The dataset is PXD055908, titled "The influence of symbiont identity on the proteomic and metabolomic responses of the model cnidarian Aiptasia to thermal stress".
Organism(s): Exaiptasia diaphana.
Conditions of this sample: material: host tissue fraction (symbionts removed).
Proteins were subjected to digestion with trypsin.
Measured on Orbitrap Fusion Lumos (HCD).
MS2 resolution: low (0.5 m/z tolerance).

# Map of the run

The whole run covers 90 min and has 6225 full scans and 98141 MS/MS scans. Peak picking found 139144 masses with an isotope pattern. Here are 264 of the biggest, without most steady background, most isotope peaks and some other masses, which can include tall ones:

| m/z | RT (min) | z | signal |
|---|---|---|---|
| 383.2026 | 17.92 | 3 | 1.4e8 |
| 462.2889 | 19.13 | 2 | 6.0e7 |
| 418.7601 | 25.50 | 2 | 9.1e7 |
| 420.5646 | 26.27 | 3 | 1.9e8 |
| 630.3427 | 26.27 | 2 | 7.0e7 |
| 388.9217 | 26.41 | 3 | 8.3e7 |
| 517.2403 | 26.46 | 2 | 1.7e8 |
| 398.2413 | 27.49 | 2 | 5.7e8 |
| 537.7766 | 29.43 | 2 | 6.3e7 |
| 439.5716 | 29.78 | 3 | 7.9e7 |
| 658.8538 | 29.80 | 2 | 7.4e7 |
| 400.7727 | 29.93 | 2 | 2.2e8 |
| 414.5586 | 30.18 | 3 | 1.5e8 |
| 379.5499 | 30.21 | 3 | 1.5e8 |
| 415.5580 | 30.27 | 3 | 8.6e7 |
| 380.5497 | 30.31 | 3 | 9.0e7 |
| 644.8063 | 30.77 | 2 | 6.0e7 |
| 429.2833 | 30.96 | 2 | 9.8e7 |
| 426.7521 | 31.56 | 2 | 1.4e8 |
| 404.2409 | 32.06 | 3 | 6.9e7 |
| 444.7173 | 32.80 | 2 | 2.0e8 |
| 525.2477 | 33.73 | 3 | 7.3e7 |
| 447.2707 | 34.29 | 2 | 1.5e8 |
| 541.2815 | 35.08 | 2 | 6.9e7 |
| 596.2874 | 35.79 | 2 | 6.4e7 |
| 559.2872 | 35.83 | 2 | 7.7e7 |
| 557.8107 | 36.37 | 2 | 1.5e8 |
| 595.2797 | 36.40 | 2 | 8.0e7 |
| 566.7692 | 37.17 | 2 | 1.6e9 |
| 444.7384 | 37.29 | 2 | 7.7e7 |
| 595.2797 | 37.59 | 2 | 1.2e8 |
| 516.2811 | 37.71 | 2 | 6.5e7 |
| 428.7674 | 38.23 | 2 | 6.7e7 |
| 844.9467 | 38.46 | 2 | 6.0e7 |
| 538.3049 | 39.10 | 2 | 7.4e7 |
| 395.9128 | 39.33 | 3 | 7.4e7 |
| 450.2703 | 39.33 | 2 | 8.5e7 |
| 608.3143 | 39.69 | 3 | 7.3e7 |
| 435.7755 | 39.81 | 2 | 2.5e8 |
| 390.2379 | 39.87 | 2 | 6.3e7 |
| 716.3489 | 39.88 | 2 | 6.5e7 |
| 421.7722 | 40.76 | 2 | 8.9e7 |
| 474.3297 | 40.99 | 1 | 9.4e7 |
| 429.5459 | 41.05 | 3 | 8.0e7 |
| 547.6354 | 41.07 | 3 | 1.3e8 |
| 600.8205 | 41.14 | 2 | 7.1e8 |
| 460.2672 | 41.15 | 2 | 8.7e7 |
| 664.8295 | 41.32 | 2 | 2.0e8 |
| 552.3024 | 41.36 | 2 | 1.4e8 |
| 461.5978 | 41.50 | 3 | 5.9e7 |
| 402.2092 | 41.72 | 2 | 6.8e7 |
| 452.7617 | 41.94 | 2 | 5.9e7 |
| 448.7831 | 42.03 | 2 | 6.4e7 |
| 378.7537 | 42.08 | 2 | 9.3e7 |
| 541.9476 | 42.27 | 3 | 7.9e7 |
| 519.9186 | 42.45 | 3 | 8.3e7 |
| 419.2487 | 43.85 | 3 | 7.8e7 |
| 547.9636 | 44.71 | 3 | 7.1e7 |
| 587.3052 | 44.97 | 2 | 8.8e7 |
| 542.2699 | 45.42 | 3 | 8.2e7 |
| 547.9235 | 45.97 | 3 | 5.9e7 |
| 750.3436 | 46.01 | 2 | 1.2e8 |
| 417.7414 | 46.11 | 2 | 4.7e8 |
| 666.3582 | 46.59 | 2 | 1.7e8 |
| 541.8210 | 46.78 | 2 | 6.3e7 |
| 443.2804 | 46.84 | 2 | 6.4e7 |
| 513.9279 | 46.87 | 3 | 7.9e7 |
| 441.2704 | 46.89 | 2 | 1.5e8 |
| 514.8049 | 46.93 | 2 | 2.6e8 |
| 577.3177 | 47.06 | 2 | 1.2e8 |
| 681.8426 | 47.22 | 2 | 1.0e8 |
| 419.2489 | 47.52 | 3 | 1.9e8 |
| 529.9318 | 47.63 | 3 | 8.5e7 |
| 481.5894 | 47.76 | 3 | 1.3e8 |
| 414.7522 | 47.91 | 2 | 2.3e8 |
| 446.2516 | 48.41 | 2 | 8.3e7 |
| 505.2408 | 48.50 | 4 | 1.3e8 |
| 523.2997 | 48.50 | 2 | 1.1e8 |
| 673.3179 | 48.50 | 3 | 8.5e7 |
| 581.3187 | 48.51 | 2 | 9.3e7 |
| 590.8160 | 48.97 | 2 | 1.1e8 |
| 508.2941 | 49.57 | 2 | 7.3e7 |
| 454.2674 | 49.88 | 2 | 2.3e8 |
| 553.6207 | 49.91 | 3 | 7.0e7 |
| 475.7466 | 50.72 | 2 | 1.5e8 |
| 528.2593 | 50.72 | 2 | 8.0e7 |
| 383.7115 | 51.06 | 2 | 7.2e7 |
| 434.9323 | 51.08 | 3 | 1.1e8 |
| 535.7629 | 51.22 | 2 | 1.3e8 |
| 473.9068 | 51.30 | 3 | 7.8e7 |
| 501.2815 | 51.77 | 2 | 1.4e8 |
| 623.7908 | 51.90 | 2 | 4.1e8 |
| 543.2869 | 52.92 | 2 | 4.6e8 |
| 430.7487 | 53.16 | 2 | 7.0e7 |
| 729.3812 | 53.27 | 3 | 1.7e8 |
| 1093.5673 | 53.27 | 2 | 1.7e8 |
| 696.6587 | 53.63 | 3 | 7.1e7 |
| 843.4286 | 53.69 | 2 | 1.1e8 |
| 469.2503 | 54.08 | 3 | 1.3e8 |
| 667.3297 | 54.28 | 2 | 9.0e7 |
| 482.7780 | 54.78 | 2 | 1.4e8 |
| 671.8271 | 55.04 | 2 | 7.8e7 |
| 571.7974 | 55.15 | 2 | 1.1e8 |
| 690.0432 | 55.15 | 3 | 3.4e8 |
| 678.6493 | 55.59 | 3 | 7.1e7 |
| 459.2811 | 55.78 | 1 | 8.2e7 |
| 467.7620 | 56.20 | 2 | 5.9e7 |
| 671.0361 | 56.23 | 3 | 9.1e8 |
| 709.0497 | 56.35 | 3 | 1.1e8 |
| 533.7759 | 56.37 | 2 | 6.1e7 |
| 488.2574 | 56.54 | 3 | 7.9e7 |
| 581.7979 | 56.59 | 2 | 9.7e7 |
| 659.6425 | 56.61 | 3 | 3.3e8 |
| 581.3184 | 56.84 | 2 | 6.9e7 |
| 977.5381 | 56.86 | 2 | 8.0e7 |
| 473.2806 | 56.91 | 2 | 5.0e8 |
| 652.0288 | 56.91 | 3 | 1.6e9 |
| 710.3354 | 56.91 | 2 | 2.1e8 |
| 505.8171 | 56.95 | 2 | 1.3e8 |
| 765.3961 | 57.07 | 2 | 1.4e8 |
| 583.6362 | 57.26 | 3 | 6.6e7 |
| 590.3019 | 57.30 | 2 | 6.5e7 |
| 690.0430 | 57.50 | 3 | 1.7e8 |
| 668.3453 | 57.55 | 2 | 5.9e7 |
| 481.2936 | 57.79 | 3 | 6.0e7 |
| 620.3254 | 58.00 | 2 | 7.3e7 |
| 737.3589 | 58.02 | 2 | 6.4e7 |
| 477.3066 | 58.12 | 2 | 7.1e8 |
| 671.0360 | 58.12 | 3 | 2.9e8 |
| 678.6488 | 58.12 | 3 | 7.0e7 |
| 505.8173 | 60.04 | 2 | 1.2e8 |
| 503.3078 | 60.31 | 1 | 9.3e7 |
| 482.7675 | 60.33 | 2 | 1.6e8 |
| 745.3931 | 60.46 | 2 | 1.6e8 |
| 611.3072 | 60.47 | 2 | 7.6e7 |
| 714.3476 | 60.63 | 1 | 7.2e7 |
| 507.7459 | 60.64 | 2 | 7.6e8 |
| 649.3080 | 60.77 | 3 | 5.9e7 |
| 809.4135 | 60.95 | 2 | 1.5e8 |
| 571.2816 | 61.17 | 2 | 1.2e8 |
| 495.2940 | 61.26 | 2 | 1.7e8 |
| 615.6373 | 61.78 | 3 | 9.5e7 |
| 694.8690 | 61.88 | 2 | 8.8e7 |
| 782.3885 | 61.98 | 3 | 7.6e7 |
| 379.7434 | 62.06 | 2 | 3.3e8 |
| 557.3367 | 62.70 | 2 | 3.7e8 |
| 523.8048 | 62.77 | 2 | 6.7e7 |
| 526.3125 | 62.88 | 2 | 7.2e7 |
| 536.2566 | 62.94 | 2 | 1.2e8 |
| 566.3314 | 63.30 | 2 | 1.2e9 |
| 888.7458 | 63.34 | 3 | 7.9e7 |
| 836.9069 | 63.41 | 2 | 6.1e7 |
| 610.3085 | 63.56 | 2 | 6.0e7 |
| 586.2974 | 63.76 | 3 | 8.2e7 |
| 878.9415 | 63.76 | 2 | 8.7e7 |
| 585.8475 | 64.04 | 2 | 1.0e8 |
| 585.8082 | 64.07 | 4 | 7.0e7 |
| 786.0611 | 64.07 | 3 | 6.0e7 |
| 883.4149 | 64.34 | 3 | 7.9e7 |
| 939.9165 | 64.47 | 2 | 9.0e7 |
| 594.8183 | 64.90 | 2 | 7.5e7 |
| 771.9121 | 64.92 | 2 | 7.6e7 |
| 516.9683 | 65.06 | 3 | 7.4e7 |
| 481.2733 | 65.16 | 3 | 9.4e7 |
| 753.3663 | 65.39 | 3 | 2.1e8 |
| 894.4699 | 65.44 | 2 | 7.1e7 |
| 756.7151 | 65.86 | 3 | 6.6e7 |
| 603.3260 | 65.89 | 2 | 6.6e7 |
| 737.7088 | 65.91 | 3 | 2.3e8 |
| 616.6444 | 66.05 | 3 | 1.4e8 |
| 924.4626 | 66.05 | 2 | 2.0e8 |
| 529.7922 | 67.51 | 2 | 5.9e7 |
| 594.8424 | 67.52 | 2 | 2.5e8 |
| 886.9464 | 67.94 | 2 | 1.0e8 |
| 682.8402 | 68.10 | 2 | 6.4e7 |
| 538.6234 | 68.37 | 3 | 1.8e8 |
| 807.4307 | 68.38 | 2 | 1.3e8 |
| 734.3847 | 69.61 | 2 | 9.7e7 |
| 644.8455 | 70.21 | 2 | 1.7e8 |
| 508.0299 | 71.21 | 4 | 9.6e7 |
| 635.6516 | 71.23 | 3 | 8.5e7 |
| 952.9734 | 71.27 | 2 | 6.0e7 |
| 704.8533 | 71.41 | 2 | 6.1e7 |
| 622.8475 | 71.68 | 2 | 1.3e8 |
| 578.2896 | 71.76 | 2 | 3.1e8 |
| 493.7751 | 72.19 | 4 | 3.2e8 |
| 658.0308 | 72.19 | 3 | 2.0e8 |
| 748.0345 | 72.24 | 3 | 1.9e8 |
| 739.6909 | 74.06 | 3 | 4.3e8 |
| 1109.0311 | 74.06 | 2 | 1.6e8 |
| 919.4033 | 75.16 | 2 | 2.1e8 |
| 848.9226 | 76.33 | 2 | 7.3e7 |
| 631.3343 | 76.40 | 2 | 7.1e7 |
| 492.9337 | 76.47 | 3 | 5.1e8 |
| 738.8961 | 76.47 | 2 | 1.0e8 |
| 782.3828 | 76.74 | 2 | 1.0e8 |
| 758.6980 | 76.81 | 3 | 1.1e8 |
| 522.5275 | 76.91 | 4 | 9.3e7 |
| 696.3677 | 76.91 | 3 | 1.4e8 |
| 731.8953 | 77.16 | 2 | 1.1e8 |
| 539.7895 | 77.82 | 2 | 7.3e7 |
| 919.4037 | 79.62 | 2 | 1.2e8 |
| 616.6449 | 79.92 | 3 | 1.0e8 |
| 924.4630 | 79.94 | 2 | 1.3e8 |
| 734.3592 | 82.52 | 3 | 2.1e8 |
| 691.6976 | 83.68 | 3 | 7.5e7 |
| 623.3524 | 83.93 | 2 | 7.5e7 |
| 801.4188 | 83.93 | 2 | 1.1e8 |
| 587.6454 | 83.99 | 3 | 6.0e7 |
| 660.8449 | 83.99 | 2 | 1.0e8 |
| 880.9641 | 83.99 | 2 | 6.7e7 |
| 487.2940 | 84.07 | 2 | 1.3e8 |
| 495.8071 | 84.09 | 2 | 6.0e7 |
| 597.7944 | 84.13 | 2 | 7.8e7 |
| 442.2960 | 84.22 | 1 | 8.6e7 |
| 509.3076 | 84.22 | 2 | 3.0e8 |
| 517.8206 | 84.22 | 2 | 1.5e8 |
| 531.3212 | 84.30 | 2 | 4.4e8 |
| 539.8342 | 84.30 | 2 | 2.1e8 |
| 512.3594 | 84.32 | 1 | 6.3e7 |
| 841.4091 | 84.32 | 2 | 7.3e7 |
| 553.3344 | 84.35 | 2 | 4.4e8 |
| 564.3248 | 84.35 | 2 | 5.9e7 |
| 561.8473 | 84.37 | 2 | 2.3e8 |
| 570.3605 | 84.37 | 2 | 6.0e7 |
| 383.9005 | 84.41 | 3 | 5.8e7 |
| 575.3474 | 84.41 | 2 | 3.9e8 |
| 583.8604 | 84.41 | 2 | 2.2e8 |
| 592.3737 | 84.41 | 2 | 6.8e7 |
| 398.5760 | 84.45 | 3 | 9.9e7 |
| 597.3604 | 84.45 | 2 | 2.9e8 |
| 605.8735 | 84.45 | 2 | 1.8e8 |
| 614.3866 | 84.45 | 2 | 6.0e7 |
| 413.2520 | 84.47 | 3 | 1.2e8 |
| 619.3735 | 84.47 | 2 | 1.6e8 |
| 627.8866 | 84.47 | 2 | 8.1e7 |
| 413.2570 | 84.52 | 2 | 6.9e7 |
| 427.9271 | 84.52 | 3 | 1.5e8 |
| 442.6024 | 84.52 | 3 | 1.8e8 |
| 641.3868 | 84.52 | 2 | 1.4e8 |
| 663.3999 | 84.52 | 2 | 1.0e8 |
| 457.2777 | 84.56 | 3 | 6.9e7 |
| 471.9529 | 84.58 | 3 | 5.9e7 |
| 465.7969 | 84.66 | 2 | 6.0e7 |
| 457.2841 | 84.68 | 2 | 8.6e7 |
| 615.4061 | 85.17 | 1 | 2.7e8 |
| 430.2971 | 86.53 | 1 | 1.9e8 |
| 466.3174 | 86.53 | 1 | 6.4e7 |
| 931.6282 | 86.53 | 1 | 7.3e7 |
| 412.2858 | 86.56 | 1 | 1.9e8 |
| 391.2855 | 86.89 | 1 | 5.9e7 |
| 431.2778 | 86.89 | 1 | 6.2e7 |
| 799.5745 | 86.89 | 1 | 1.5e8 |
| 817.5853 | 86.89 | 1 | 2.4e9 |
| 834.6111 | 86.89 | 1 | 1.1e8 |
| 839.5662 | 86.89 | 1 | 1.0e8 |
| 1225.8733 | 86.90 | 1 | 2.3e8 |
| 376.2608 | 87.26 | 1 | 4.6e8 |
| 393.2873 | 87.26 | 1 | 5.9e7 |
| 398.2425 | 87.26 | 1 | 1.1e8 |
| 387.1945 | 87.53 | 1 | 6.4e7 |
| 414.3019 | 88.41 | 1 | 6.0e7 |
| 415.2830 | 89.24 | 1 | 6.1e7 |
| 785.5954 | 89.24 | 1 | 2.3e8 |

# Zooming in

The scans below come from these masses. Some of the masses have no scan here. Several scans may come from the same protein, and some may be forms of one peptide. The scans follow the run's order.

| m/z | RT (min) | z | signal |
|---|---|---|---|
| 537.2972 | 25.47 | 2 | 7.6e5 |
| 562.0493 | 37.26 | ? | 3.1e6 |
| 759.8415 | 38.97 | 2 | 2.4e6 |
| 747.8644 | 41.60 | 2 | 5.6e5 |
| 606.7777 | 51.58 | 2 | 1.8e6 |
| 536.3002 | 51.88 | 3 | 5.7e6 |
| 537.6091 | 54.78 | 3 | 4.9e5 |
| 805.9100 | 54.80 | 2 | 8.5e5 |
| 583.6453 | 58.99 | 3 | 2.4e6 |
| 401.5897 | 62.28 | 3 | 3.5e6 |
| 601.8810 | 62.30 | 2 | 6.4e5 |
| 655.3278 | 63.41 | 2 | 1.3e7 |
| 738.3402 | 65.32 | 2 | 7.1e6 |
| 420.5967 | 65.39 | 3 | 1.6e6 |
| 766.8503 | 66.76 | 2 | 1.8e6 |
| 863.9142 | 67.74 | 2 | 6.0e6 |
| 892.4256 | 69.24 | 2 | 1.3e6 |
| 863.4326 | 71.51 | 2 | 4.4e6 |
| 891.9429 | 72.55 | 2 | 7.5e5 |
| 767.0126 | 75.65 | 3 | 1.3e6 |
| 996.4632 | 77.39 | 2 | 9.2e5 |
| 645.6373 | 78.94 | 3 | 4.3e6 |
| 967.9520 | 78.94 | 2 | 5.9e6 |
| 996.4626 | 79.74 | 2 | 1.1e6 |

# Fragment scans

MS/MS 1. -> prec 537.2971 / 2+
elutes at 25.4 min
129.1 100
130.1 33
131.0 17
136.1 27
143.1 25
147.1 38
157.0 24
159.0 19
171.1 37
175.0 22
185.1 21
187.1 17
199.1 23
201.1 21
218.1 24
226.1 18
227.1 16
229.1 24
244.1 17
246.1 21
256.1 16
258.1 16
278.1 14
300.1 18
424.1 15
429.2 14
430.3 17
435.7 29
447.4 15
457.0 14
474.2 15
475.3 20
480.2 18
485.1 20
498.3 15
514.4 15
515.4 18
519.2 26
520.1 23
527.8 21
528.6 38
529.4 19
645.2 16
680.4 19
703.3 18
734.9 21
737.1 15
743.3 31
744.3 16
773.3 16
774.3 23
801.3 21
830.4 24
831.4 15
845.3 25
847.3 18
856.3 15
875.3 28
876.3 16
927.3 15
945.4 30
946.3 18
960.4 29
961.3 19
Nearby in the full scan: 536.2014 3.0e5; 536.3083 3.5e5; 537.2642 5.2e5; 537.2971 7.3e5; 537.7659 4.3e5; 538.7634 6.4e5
Call: KDGVDEVIAK
Posterior probability: 0.99
From: Calnexin (A0A913YSJ0)
Peak identities:
- y1-H2O, 129.1
- y1, 147.1
- y2-NH3, 201.1
- y2, 218.1
- b2-H2O, 226.1
- b2, 244.1
- y4, 430.3
- prec-H2O²⁺, 528.6
- b7, 743.3
- b7 M+1, 744.3
- y7, 773.3
- y8, 830.4
- y8 M+1, 831.4
- b8, 856.3
- b9, 927.3
- y9, 945.4
- y9 M+1, 946.3

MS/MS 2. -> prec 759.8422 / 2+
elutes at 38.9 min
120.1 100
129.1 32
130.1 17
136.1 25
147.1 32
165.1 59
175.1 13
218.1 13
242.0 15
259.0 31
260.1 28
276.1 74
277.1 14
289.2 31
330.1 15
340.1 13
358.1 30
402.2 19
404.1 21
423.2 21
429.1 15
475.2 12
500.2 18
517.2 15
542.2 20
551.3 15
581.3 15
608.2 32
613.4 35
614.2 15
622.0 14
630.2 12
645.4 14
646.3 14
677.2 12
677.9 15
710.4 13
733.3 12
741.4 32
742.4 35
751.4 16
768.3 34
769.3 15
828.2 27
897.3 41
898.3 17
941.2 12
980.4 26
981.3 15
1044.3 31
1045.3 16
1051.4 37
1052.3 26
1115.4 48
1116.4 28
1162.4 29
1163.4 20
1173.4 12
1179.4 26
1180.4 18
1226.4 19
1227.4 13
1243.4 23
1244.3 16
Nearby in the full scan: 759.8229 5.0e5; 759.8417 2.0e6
Call: FQQAM(ox)EC(cam)GGAYLK
Posterior probability: 0.99
From: Calnexin (A0A913YSJ0)
Peak identities:
- y1-H2O, 129.1
- imm(Y), 136.1
- y1, 147.1
- y2-H2O, 242.0
- b2-NH3, 259.0
- y2, 260.1
- b2, 276.1
- b3, 404.1
- y3, 423.2
- b4, 475.2
- y5, 551.3
- y6, 608.2
- b6-H2O, 733.3
- y7, 768.3
- y7 M+1, 769.3
- y8, 897.3
- y8 M+1, 898.3
- y9, 1044.3
- y9 M+1, 1045.3
- y10, 1115.4
- y10 M+1, 1116.4
- y11-NH3, 1226.4
- y11-NH3 M+1, 1227.4
- y11, 1243.4
- y11 M+1, 1244.3

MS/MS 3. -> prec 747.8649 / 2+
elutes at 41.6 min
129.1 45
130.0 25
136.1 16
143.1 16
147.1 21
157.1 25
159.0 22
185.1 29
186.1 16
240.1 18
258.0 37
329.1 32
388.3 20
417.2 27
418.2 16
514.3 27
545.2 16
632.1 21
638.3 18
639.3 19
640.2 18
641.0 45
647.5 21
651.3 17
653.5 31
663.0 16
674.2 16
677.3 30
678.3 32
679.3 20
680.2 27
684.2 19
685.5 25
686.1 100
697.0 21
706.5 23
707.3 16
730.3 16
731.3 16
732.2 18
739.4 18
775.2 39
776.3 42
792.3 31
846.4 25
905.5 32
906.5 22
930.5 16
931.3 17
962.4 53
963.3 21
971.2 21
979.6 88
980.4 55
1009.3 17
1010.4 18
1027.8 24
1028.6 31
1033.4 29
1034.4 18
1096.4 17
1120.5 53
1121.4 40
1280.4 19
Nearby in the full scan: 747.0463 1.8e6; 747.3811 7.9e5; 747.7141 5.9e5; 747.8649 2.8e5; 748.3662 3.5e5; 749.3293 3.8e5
Call: STSVSAGIDYGQPGR
Posterior probability: 0.99
From: Creatinase N-terminal domain-containing protein (A0A913XC17)
Peak identities:
- imm(Y), 136.1
- y1-H2O, 157.1
- b3-H2O, 258.0
- y3, 329.1
- y5, 514.3
- y6, 677.3
- y7, 792.3
- y8, 905.5
- y8 M+1, 906.5
- y9, 962.4
- y10, 1033.4
- y10 M+1, 1034.4
- y11, 1120.5
- y11 M+1, 1121.4

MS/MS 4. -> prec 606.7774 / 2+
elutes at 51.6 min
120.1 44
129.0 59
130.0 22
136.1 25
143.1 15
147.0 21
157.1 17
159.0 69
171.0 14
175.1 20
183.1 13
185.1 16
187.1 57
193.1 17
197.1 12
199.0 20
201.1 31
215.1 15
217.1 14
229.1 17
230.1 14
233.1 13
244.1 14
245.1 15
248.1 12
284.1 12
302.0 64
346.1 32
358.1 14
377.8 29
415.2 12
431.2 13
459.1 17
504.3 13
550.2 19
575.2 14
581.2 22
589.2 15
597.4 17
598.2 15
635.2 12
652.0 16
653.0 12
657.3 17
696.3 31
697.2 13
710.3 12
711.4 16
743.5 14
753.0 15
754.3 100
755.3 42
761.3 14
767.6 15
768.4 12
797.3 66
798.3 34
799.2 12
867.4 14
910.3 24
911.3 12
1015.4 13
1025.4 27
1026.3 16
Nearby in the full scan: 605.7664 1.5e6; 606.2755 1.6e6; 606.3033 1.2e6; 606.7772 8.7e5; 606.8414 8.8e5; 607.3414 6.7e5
Call: DADLTDFDATK at M+1
Posterior probability: 0.99
From: GDP-L-fucose synthase (A0A913WTQ8)
Peak identities:
- imm(F), 120.1
- y1-H2O, 129.0
- y1, 147.0
- a2, 159.0
- b2, 187.1
- y2, 248.1
- b3-H2O, 284.1
- b3, 302.0
- b4, 415.2
- y5, 581.2
- prec-H2O²⁺, 597.4
- y6, 696.3
- y6 M+1, 697.2
- y7, 797.3
- y7 M+1, 798.3
- y8, 910.3
- y8 M+1, 911.3
- y9, 1025.4
- y9 M+1, 1026.3

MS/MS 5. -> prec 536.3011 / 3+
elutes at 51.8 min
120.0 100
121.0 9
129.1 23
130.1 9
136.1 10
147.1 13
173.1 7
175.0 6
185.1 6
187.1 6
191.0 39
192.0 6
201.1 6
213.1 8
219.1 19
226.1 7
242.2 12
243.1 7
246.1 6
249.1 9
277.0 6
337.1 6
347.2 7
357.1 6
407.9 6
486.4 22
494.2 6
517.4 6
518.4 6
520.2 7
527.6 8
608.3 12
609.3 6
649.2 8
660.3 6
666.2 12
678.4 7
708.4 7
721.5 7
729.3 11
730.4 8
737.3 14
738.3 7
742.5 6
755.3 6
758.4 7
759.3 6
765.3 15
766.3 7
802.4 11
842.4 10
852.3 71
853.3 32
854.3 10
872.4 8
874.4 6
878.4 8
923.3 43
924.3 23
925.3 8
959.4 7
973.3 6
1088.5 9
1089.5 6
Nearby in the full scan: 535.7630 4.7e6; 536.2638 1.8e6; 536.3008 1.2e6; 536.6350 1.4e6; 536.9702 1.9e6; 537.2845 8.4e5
Call: FENKPLIVQYEVK
Posterior probability: 0.99
From: Calnexin (A0A913YSJ0)
Peak identities:
- imm(F), 120.0
- y1-H2O, 129.1
- imm(Y), 136.1
- y1, 147.1
- y2, 246.1
- a2, 249.1
- b2, 277.0
- y4-H2O, 520.2
- y5-NH3, 649.2
- y5, 666.2
- b6, 729.3
- y6, 765.3
- y6 M+1, 766.3
- b7, 842.4
- y7, 878.4
- y9, 1088.5
- y9 M+1, 1089.5

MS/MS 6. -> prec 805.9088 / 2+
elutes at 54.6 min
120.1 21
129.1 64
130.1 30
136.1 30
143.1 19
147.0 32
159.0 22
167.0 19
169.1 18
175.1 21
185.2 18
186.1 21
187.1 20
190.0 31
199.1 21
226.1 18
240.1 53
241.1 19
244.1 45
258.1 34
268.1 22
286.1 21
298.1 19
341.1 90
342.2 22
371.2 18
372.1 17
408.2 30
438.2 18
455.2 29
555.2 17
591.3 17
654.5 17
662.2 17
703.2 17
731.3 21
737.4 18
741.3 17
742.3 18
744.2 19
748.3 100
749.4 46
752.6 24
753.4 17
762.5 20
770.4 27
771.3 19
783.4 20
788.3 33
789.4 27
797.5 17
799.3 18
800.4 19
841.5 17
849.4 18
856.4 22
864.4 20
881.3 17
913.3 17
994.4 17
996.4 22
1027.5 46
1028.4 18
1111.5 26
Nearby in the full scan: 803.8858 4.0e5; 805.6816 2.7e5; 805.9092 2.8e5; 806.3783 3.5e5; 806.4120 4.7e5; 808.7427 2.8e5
Call: GSLLEDM(ox)TPPVNPPK
Posterior probability: 0.99
From: Calnexin (A0A913YSJ0)
Peak identities:
- y1-H2O, 129.1
- y1, 147.0
- y2-H2O, 226.1
- b3-H2O, 240.1
- y2, 244.1
- b3, 258.1
- y3, 341.1
- b4, 371.2
- y4-NH3, 438.2
- y4, 455.2
- b7-H2O, 744.2
- y7, 748.3
- y7 M+1, 749.4
- y8, 849.4
- y9, 996.4
- y10, 1111.5

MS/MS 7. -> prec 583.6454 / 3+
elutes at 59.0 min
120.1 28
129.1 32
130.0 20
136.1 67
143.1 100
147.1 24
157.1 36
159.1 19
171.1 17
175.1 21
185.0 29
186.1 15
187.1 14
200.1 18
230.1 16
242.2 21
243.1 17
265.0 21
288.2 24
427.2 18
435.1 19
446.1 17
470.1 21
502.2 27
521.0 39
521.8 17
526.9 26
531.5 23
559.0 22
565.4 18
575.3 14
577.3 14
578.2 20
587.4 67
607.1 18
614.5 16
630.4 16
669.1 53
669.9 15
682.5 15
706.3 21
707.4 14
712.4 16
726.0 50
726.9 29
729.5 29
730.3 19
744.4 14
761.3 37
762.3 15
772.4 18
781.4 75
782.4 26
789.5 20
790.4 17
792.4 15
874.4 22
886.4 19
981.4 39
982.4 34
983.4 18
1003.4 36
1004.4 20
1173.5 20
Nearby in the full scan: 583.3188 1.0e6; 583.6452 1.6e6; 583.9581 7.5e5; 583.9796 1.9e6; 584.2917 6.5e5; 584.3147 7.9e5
Call: GLQNYGIELSKEEIR
Posterior probability: 0.99
From: EF-hand domain-containing protein (A0A913YI27)
Peak identities:
- imm(Y), 136.1
- a2, 143.1
- y1-H2O, 157.1
- b2, 171.1
- y1, 175.1
- y2, 288.2
- y8²⁺, 502.2
- y10²⁺, 587.4
- y11²⁺, 669.1
- y12²⁺, 726.0
- y6, 761.3
- y6 M+1, 762.3
- y7, 874.4
- y8, 1003.4
- y8 M+1, 1004.4
- y10, 1173.5

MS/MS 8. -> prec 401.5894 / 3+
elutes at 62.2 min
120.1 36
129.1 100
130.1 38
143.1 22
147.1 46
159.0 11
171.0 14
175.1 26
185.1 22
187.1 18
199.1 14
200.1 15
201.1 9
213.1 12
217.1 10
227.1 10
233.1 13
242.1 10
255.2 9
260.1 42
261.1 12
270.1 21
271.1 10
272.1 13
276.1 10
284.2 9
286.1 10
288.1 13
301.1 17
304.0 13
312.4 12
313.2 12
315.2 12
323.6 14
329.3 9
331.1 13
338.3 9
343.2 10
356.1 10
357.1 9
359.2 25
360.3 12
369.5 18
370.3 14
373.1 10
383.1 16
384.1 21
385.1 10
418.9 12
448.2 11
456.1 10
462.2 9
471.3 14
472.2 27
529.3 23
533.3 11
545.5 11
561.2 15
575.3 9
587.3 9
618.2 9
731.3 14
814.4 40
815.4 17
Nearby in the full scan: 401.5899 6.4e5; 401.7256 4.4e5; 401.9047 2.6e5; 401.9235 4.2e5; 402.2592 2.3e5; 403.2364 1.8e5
Call: LFKGDLGLVLK
Posterior probability: 0.99
From: Calnexin (A0A913YSJ0)
Peak identities:
- imm(F), 120.1
- y1-H2O, 129.1
- y1, 147.1
- a2, 233.1
- y2-H2O, 242.1
- y2, 260.1
- y3, 359.2
- y5, 529.3
- y10²⁺, 545.5
- b5, 561.2
- b7, 731.3
- y8, 814.4
- y8 M+1, 815.4

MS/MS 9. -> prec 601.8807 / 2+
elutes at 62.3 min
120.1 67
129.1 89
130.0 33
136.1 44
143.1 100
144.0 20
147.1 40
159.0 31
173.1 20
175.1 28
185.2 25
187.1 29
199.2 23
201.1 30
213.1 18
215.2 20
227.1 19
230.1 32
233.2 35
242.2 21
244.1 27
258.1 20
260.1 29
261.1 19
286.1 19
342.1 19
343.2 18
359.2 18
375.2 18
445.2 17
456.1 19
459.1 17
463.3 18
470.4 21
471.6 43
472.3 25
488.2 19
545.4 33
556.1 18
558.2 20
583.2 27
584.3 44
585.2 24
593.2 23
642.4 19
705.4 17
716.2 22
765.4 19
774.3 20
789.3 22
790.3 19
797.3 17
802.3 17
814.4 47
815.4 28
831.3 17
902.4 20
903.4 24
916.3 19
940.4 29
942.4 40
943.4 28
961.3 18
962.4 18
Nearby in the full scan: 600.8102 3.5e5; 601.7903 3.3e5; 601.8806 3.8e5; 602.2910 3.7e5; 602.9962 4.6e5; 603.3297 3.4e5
Same neutral mass as scan 8, in a different charge state and at about the same time. Shared peaks include scan 8's y1, y2, y3, y8 and y10²⁺.
Call: LFKGDLGLVLK
Posterior probability: 0.99
From: Calnexin (A0A913YSJ0)
Peak identities:
- imm(F), 120.1
- y1-H2O, 129.1
- y1, 147.1
- a2, 233.2
- y2-H2O, 242.2
- y2, 260.1
- b2, 261.1
- y3, 359.2
- y9²⁺, 471.6
- y4, 472.3
- y10²⁺, 545.4
- y6, 642.4
- y8, 814.4
- y8 M+1, 815.4
- y9, 942.4

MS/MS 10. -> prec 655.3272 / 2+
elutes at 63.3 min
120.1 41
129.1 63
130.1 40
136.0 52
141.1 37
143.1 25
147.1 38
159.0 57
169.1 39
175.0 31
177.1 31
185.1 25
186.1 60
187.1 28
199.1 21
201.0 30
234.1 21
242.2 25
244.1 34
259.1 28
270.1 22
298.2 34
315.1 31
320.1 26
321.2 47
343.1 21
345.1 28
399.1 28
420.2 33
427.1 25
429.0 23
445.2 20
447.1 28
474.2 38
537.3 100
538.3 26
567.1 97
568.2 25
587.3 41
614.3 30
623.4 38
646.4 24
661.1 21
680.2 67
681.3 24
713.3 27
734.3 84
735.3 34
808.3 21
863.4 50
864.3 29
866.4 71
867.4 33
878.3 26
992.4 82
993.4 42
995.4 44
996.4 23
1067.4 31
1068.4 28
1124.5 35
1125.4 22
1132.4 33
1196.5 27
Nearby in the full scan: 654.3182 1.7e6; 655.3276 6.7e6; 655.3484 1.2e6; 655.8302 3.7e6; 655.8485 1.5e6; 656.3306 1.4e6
Call: ANEEWIFVSSK
Posterior probability: 0.99
From: GDP-L-fucose synthase (A0A913WTQ8)
Peak identities:
- imm(F), 120.1
- y1-H2O, 129.1
- y1, 147.1
- imm(W), 159.0
- b2-NH3, 169.1
- b2, 186.1
- y2, 234.1
- b3, 315.1
- y3, 321.2
- y4, 420.2
- b4-NH3, 427.1
- y5, 567.1
- y5 M+1, 568.2
- prec-H2O²⁺, 646.4
- y6, 680.2
- y6 M+1, 681.3
- y7, 866.4
- y7 M+1, 867.4
- y8, 995.4
- y8 M+1, 996.4
- y9, 1124.5
- y9 M+1, 1125.4

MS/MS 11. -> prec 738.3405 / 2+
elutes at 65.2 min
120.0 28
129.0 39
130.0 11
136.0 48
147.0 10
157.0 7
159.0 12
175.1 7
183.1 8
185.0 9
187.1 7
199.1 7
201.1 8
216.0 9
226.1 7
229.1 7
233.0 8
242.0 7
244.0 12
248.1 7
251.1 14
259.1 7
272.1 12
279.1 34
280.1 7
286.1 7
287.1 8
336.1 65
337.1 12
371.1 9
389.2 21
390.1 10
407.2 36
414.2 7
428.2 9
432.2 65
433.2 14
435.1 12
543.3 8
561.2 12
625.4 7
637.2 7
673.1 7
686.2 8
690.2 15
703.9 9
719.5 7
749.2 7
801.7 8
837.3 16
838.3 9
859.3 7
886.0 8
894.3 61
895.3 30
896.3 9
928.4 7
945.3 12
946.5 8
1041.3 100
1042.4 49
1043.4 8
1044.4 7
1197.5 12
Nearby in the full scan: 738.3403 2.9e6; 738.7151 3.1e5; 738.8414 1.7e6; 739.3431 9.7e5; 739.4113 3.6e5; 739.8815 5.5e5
Call: YDGVFGFEEPSTK
Posterior probability: 0.99
From: Calnexin (A0A913YSJ0)
Peak identities:
- imm(F), 120.0
- y1-H2O, 129.0
- y1, 147.0
- y2, 248.1
- a2, 251.1
- b2, 279.1
- b3, 336.1
- a4, 407.2
- y4-H2O, 414.2
- y4, 432.2
- y4 M+1, 433.2
- b4, 435.1
- y5, 561.2
- y6-NH3, 673.1
- y6, 690.2
- y7, 837.3
- y7 M+1, 838.3
- y8, 894.3
- y8 M+1, 895.3
- y9, 1041.3
- y9 M+1, 1042.4
- y11, 1197.5

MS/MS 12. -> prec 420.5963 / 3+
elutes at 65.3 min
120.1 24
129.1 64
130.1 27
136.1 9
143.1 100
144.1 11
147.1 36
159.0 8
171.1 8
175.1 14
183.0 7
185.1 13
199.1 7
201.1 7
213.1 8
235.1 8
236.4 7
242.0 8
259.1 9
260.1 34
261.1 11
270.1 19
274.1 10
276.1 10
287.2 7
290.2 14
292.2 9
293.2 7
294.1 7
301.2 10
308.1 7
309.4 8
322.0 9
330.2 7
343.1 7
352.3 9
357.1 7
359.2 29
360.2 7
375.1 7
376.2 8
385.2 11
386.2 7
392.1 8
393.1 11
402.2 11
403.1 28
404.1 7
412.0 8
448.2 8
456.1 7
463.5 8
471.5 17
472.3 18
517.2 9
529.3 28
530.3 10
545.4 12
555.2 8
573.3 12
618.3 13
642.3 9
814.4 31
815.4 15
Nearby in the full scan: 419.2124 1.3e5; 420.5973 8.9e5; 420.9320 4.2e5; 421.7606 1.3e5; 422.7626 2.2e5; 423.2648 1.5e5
Against scan 9, the neutral mass is about 57.02 Da heavier. Recurring here: that scan's y1, y2, y3, y4, y6, y8 and y10²⁺.
Call: (cam)-LFKGDLGLVLK
Posterior probability: 0.85
From: Calnexin (A0A913YSJ0)
Peak identities:
- imm(F), 120.1
- y1-H2O, 129.1
- a1, 143.1
- y1, 147.1
- b1, 171.1
- y2, 260.1
- a2, 290.2
- y6²⁺, 322.0
- y3, 359.2
- y3 M+1, 360.2
- y4, 472.3
- y5, 529.3
- y5 M+1, 530.3
- y10²⁺, 545.4
- b5, 618.3
- y6, 642.3
- y8, 814.4
- y8 M+1, 815.4

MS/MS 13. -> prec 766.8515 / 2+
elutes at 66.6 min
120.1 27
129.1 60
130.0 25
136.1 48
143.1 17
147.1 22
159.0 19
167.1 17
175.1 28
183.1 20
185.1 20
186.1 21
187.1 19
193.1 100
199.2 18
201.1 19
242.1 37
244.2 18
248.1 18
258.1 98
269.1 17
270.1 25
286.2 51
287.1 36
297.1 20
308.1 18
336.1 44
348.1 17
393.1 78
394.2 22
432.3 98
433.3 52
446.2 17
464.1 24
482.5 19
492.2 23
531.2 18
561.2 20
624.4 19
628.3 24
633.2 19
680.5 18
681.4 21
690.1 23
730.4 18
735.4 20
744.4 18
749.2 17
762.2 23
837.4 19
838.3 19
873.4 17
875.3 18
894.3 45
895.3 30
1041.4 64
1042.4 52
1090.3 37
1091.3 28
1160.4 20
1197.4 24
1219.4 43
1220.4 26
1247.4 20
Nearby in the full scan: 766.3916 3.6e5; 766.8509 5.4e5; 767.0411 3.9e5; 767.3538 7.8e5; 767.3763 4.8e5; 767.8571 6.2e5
Compared with scan 11, this peptide measures about 57.02 Da heavier. The peaks in common include that scan's y2, y4, y5, y6, y7, y8, y9 and y11. Shifted by that mass: scan 11's b2 to 336.1, b3 to 393.1, b4 to 492.2.
Call: (cam)-YDGVFGFEEPSTK
Posterior probability: 0.55
Other contenders: YD(cam)GVFGFEEPSTK (confidence 0.15)
From: Calnexin (A0A913YSJ0), if the peptide is right
Peak identities, taking the likeliest candidate:
- imm(F), 120.1
- y1-H2O, 129.1
- imm(Y), 136.1
- y1, 147.1
- a1, 193.1
- y2, 248.1
- a2, 308.1
- b2, 336.1
- b3, 393.1
- b3 M+1, 394.2
- y4, 432.3
- a4, 464.1
- b4, 492.2
- y5, 561.2
- y6, 690.1
- y7, 837.4
- y8, 894.3
- y8 M+1, 895.3
- y9, 1041.4
- y9 M+1, 1042.4
- y11, 1197.4

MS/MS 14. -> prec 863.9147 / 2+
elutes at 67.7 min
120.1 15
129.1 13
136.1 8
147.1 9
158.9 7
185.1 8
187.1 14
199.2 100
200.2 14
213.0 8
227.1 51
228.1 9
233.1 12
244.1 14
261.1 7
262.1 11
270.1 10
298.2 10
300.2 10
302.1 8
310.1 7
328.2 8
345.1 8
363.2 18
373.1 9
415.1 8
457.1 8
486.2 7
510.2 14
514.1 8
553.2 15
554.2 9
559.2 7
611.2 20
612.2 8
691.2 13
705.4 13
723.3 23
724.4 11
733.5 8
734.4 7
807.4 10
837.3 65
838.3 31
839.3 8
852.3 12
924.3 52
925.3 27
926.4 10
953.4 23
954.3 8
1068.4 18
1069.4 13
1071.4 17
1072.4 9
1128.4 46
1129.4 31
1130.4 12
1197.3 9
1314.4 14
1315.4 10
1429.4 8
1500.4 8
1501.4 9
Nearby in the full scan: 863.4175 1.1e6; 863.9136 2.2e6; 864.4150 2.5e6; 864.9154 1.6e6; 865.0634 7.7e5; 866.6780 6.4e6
Call: LIADGEGFSPETFTDK
Posterior probability: 0.99
From: Calnexin (A0A913YSJ0)
Peak identities:
- imm(F), 120.1
- y1, 147.1
- a2, 199.2
- b2, 227.1
- y2-H2O, 244.1
- y2, 262.1
- a3, 270.1
- b3, 298.2
- y3-H2O, 345.1
- y3, 363.2
- y4, 510.2
- y5, 611.2
- y5 M+1, 612.2
- y6-NH3, 723.3
- y6-NH3 M+1, 724.4
- y15²⁺, 807.4
- y7, 837.3
- y7 M+1, 838.3
- y8, 924.3
- y8 M+1, 925.3
- y9, 1071.4
- y9 M+1, 1072.4
- y10, 1128.4
- y10 M+1, 1129.4
- y12, 1314.4
- y12 M+1, 1315.4
- y13, 1429.4
- y14, 1500.4
- y14 M+1, 1501.4

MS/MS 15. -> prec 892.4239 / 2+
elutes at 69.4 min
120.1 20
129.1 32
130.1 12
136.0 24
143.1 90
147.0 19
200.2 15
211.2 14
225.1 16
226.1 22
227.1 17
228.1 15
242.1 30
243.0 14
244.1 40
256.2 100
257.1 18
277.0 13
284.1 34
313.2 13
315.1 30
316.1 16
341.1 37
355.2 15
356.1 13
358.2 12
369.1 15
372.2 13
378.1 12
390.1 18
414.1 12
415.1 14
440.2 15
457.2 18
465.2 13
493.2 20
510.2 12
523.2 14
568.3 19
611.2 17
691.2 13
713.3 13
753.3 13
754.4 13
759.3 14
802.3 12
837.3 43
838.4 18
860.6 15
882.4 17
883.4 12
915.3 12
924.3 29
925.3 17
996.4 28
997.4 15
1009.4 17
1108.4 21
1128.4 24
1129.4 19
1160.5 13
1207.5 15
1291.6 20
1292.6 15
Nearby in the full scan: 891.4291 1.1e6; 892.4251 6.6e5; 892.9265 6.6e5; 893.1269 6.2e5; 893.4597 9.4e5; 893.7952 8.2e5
Compared with scan 14, the neutral mass is about 57.02 Da heavier. The peaks in common include scan 14's y1, y4, y5, y7, y8 and y10. Shifted by that mass: scan 14's b2 to 284.1, b3 to 355.2.
Call: (cam)-LIADGEGFSPETFTDK
Posterior probability: 0.70
From: Calnexin (A0A913YSJ0), if the peptide is right
Peak identities:
- imm(F), 120.1
- y1-H2O, 129.1
- a1, 143.1
- y1, 147.0
- y2-H2O, 244.1
- a2, 256.2
- b2, 284.1
- b3, 355.2
- y4-NH3, 493.2
- y4, 510.2
- y5, 611.2
- b7, 713.3
- y7, 837.3
- y7 M+1, 838.4
- y8, 924.3
- y8 M+1, 925.3
- y10, 1128.4
- y10 M+1, 1129.4

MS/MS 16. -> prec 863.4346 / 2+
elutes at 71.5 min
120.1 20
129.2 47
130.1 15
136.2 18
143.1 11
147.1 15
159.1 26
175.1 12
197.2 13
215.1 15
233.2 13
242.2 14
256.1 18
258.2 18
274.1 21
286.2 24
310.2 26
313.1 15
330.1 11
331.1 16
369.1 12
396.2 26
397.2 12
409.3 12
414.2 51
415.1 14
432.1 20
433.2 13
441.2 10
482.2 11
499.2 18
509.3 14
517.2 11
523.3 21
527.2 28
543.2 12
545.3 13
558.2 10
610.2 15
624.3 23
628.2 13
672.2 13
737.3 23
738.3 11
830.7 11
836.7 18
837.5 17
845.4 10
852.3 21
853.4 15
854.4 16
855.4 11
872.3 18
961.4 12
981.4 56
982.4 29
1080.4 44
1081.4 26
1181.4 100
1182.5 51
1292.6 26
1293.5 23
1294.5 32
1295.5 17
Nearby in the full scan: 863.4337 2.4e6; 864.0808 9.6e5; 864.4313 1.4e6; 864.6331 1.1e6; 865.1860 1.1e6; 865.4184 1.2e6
Call: TGDGTITVEDLTNVYK
Posterior probability: 0.99
From: EF-hand domain-containing protein (A0A913YI27)
Peak identities:
- y1-H2O, 129.2
- imm(Y), 136.2
- y1, 147.1
- b2, 159.1
- b3-H2O, 256.1
- b3, 274.1
- y2, 310.2
- b4-H2O, 313.1
- b4, 331.1
- y3, 409.3
- b5-H2O, 414.2
- b5-H2O M+1, 415.1
- b5, 432.1
- a6, 517.2
- y4, 523.3
- b6-H2O, 527.2
- b6, 545.3
- y5, 624.3
- b7-H2O, 628.2
- y6, 737.3
- y6 M+1, 738.3
- y7, 852.3
- y7 M+1, 853.4
- prec-H2O²⁺, 854.4
- y8, 981.4
- y8 M+1, 982.4
- y9, 1080.4
- y9 M+1, 1081.4
- y10, 1181.4
- y10 M+1, 1182.5
- y11, 1294.5
- y11 M+1, 1295.5

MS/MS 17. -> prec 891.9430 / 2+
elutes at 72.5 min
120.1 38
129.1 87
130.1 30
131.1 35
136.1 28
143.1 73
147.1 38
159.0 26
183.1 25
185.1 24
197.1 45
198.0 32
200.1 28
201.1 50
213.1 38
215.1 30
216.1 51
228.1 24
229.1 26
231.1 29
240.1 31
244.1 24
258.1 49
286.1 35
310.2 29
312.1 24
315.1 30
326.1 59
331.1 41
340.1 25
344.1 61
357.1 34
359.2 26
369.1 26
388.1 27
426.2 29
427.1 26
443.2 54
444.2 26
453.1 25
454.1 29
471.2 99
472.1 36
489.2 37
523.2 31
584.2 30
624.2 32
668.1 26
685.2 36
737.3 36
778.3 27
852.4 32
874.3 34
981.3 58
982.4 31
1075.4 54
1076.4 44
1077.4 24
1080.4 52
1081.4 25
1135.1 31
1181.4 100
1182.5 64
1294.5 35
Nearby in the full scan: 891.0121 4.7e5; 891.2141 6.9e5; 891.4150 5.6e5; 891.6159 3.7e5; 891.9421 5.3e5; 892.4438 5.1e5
Compared with scan 16, this peptide measures about 57.02 Da heavier. Shared peaks include scan 16's y4, y5, y6, y7, y8, y9, y10 and y11. Shifted by that mass: that scan's b2 to 216.1, b3 to 331.1, b4 to 388.1, b5 to 489.2.
Call: (cam)-TGDGTITVEDLTNVYK
Posterior probability: 0.85
From: EF-hand domain-containing protein (A0A913YI27)
Peak identities:
- y1-H2O, 129.1
- a1, 131.1
- imm(Y), 136.1
- y1, 147.1
- b1, 159.0
- b2, 216.1
- y2, 310.2
- b3, 331.1
- b4, 388.1
- b5-H2O, 471.2
- b5-H2O M+1, 472.1
- b5, 489.2
- y4, 523.2
- b6-H2O, 584.2
- y5, 624.2
- b7-H2O, 685.2
- y6, 737.3
- y7, 852.4
- y8, 981.3
- y8 M+1, 982.4
- y9, 1080.4
- y9 M+1, 1081.4
- y10, 1181.4
- y10 M+1, 1182.5
- y11, 1294.5

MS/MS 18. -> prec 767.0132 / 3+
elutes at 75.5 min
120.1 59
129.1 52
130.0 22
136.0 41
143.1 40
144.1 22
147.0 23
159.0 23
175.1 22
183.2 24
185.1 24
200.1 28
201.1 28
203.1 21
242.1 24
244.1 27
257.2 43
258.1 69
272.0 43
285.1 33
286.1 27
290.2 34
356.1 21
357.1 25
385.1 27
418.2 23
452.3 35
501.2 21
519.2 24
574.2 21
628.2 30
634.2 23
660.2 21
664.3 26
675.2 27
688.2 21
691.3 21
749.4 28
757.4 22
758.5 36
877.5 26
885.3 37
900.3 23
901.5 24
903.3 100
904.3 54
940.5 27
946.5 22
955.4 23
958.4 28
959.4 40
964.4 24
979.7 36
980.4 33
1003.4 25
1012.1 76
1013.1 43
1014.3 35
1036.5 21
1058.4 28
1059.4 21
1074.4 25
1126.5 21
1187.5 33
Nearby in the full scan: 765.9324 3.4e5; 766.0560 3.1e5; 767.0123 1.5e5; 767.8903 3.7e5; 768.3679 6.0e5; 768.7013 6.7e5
Call: EC(cam)LQEFLNSFQPGDDKDEK
Posterior probability: 0.99
From: EF-hand domain-containing protein (A0A913YI27)
Peak identities:
- imm(F), 120.1
- y1-H2O, 129.1
- y1, 147.0
- b2-H2O, 272.0
- b2, 290.2
- b3-H2O, 385.1
- y8²⁺, 452.3
- y4-H2O, 501.2
- y4, 519.2
- y5, 634.2
- b5, 660.2
- y6, 749.4
- y15²⁺, 885.3
- y8, 903.3
- y8 M+1, 904.3
- b16²⁺, 955.4

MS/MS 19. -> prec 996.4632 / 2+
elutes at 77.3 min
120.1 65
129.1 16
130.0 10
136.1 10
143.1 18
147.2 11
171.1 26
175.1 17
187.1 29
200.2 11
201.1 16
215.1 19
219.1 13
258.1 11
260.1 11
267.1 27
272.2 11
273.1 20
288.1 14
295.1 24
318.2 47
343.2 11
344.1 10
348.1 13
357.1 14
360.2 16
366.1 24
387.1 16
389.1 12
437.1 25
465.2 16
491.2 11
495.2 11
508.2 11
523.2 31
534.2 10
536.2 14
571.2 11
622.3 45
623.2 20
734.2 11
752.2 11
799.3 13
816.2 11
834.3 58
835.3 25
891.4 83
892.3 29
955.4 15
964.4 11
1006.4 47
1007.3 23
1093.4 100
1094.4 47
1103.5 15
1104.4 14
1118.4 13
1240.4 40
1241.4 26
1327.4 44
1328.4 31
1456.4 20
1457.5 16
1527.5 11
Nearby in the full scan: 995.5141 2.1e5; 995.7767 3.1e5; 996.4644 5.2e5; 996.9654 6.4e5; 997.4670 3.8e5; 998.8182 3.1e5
Call: AVFFAESFSD(cam)PDVYNAR
Posterior probability: 0.45
Other contenders: AVFFAESFSDPD(cam)VYNAR (confidence 0.30)
From: Calnexin (A0A913YSJ0), if the peptide is right
Peak identities, taking the likeliest candidate:
- imm(F), 120.1
- imm(Y), 136.1
- a2, 143.1
- b2, 171.1
- y1, 175.1
- b3, 318.2
- y3, 360.2
- a4, 437.1
- b4, 465.2
- a5, 508.2
- y4, 523.2
- b5, 536.2
- y5, 622.3
- y5 M+1, 623.2
- b7-H2O, 734.2
- b7, 752.2
- y7-H2O, 816.2
- y7, 834.3
- y7 M+1, 835.3
- y8, 1006.4
- y8 M+1, 1007.3
- y9, 1093.4
- y9 M+1, 1094.4
- y10, 1240.4
- y10 M+1, 1241.4
- y11, 1327.4
- y11 M+1, 1328.4
- y12, 1456.4
- y12 M+1, 1457.5
- y13, 1527.5

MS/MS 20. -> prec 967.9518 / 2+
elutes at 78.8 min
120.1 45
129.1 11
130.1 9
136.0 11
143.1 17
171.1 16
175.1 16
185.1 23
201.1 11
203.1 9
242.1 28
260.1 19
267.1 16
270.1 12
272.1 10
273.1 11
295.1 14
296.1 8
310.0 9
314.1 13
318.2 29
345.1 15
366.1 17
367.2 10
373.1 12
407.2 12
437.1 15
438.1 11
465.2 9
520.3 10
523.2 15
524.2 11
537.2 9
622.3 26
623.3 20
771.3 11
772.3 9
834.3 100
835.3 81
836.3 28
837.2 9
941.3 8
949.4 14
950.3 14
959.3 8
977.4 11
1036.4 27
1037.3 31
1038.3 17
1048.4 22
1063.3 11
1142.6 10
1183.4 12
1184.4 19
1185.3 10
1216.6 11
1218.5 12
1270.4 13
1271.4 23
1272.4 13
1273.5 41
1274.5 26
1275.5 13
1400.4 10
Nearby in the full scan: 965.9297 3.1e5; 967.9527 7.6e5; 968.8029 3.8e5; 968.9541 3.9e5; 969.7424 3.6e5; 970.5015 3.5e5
Call: AVFFAESFSDPDVYNAR
Posterior probability: 0.99
From: Calnexin (A0A913YSJ0)
Peak identities:
- imm(F), 120.1
- imm(Y), 136.0
- a2, 143.1
- b2, 171.1
- y1, 175.1
- b3, 318.2
- a4, 437.1
- b4, 465.2
- y4, 523.2
- y5, 622.3
- y7, 834.3
- y8, 949.4
- y9, 1036.4
- y10, 1183.4
- y11, 1270.4

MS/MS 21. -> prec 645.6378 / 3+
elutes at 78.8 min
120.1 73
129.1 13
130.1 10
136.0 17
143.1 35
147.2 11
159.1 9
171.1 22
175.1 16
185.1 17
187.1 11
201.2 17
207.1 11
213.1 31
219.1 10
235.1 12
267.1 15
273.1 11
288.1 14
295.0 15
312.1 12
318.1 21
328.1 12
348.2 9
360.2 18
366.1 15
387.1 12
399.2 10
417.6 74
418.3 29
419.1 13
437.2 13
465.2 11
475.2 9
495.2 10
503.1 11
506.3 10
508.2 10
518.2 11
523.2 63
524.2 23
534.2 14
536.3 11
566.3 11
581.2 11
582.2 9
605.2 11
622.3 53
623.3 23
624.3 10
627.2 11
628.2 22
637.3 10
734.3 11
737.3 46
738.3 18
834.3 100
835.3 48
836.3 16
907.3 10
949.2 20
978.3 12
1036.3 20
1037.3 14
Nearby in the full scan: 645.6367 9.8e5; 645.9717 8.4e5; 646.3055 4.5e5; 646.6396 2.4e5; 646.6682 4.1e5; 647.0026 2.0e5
The same neutral mass as scan 20, at another charge and at about the same time. The peaks in common include scan 20's b2, b3, b4, y1, y4, y5, y7 and y9.
Call: AVFFAESFSDPDVYNAR
Posterior probability: 0.99
From: Calnexin (A0A913YSJ0)
Peak identities:
- imm(F), 120.1
- imm(Y), 136.0
- a2, 143.1
- b2, 171.1
- y1, 175.1
- b3, 318.1
- y3, 360.2
- y7²⁺, 417.6
- a4, 437.2
- b4, 465.2
- y8²⁺, 475.2
- a5, 508.2
- b5-H2O, 518.2
- y4, 523.2
- y4 M+1, 524.2
- b5, 536.3
- y5, 622.3
- y5 M+1, 623.3
- a6, 637.3
- b7-H2O, 734.3
- y6, 737.3
- y6 M+1, 738.3
- y7, 834.3
- y7 M+1, 835.3
- y9, 1036.3
- y9 M+1, 1037.3

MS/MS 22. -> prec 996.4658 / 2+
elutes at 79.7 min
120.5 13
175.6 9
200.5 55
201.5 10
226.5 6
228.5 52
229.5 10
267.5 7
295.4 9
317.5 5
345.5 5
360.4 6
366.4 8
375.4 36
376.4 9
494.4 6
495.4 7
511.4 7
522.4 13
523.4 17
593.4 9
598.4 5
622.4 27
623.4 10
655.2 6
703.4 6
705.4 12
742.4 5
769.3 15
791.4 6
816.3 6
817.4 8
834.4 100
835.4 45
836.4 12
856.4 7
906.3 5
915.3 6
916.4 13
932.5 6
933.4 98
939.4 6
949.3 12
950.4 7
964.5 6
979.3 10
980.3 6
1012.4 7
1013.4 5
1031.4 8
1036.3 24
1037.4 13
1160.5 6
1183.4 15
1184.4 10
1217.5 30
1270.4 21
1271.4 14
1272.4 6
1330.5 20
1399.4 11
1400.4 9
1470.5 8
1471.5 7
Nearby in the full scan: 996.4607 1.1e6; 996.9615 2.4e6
Against scan 21, the neutral mass is about 57.03 Da heavier. The peaks in common include that scan's y3, y4, y5, y7 and y9. Shifted by that mass: that scan's b3 to 375.4, b4 to 522.4, b5 to 593.4.
Call: (cam)-AVFFAESFSDPDVYNAR
Posterior probability: 0.70
From: Calnexin (A0A913YSJ0), if the peptide is right
Peak identities:
- y3, 360.4
- b3, 375.4
- b3 M+1, 376.4
- a4, 494.4
- b4, 522.4
- y4, 523.4
- b5, 593.4
- y5, 622.4
- y5 M+1, 623.4
- b6-NH3, 705.4
- b7-H2O, 791.4
- y7-H2O, 816.3
- y7-NH3, 817.4
- y7, 834.4
- y7 M+1, 835.4
- b8-NH3, 939.4
- y8, 949.3
- y8 M+1, 950.4
- y9, 1036.3
- y9 M+1, 1037.4
- y10, 1183.4
- y10 M+1, 1184.4
- y11, 1270.4
- y11 M+1, 1271.4
- y12, 1399.4
- y12 M+1, 1400.4
- y13, 1470.5
- y13 M+1, 1471.5

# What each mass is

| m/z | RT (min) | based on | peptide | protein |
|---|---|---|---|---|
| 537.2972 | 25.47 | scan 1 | KDGVDEVIAK | Calnexin (A0A913YSJ0) |
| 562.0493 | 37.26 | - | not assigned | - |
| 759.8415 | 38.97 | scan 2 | FQQAM(ox)EC(cam)GGAYLK | Calnexin (A0A913YSJ0) |
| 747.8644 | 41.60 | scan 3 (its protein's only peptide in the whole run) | STSVSAGIDYGQPGR | Creatinase N-terminal domain-containing protein (A0A913XC17) (rests on one peptide) |
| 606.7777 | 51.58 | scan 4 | DADLTDFDATK at M+1 | GDP-L-fucose synthase (A0A913WTQ8) |
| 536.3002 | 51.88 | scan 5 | FENKPLIVQYEVK | Calnexin (A0A913YSJ0) |
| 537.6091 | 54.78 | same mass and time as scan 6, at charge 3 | GSLLEDM(ox)TPPVNPPK | Calnexin (A0A913YSJ0) |
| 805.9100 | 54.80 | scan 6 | GSLLEDM(ox)TPPVNPPK | Calnexin (A0A913YSJ0) |
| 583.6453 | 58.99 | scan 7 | GLQNYGIELSKEEIR | EF-hand domain-containing protein (A0A913YI27) |
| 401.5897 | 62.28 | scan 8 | LFKGDLGLVLK | Calnexin (A0A913YSJ0) |
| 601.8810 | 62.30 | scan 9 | LFKGDLGLVLK | Calnexin (A0A913YSJ0) |
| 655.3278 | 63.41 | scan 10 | ANEEWIFVSSK | GDP-L-fucose synthase (A0A913WTQ8) |
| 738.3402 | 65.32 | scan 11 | YDGVFGFEEPSTK | Calnexin (A0A913YSJ0) |
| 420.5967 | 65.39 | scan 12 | (cam)-LFKGDLGLVLK | Calnexin (A0A913YSJ0) |
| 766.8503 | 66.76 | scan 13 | (cam)-YDGVFGFEEPSTK (uncertain) | Calnexin (A0A913YSJ0), if the peptide is right |
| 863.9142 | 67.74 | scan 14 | LIADGEGFSPETFTDK | Calnexin (A0A913YSJ0) |
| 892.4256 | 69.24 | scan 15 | (cam)-LIADGEGFSPETFTDK (uncertain) | Calnexin (A0A913YSJ0), if the peptide is right |
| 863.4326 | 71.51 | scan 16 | TGDGTITVEDLTNVYK | EF-hand domain-containing protein (A0A913YI27) |
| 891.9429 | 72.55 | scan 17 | (cam)-TGDGTITVEDLTNVYK | EF-hand domain-containing protein (A0A913YI27) |
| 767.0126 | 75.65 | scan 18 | EC(cam)LQEFLNSFQPGDDKDEK | EF-hand domain-containing protein (A0A913YI27) |
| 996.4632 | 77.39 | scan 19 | AVFFAESFSD(cam)PDVYNAR (only a guess) | Calnexin (A0A913YSJ0), if the peptide is right |
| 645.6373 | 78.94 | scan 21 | AVFFAESFSDPDVYNAR | Calnexin (A0A913YSJ0) |
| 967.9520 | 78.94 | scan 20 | AVFFAESFSDPDVYNAR | Calnexin (A0A913YSJ0) |
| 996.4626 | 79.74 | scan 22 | (cam)-AVFFAESFSDPDVYNAR (uncertain) | Calnexin (A0A913YSJ0), if the peptide is right |

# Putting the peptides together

- Scans 1, 2, 5, 6, 8, 9, 11, 12, 14, 20 and 21: 8 peptides of Calnexin (A0A913YSJ0). These scans cover residues 80-96, 104-137, 155-196 and 274-288 of its 594 residues. Scans 13, 15, 19 and 22 may belong here too.
- Scans 4 and 10: 2 peptides of GDP-L-fucose synthase (A0A913WTQ8). These scans cover residues 32-53 of its 319 residues.
- Scans 7, 16, 17 and 18: 3 peptides of EF-hand domain-containing protein (A0A913YI27). These scans cover residues 312-326, 371-386 and 402-420 of its 453 residues.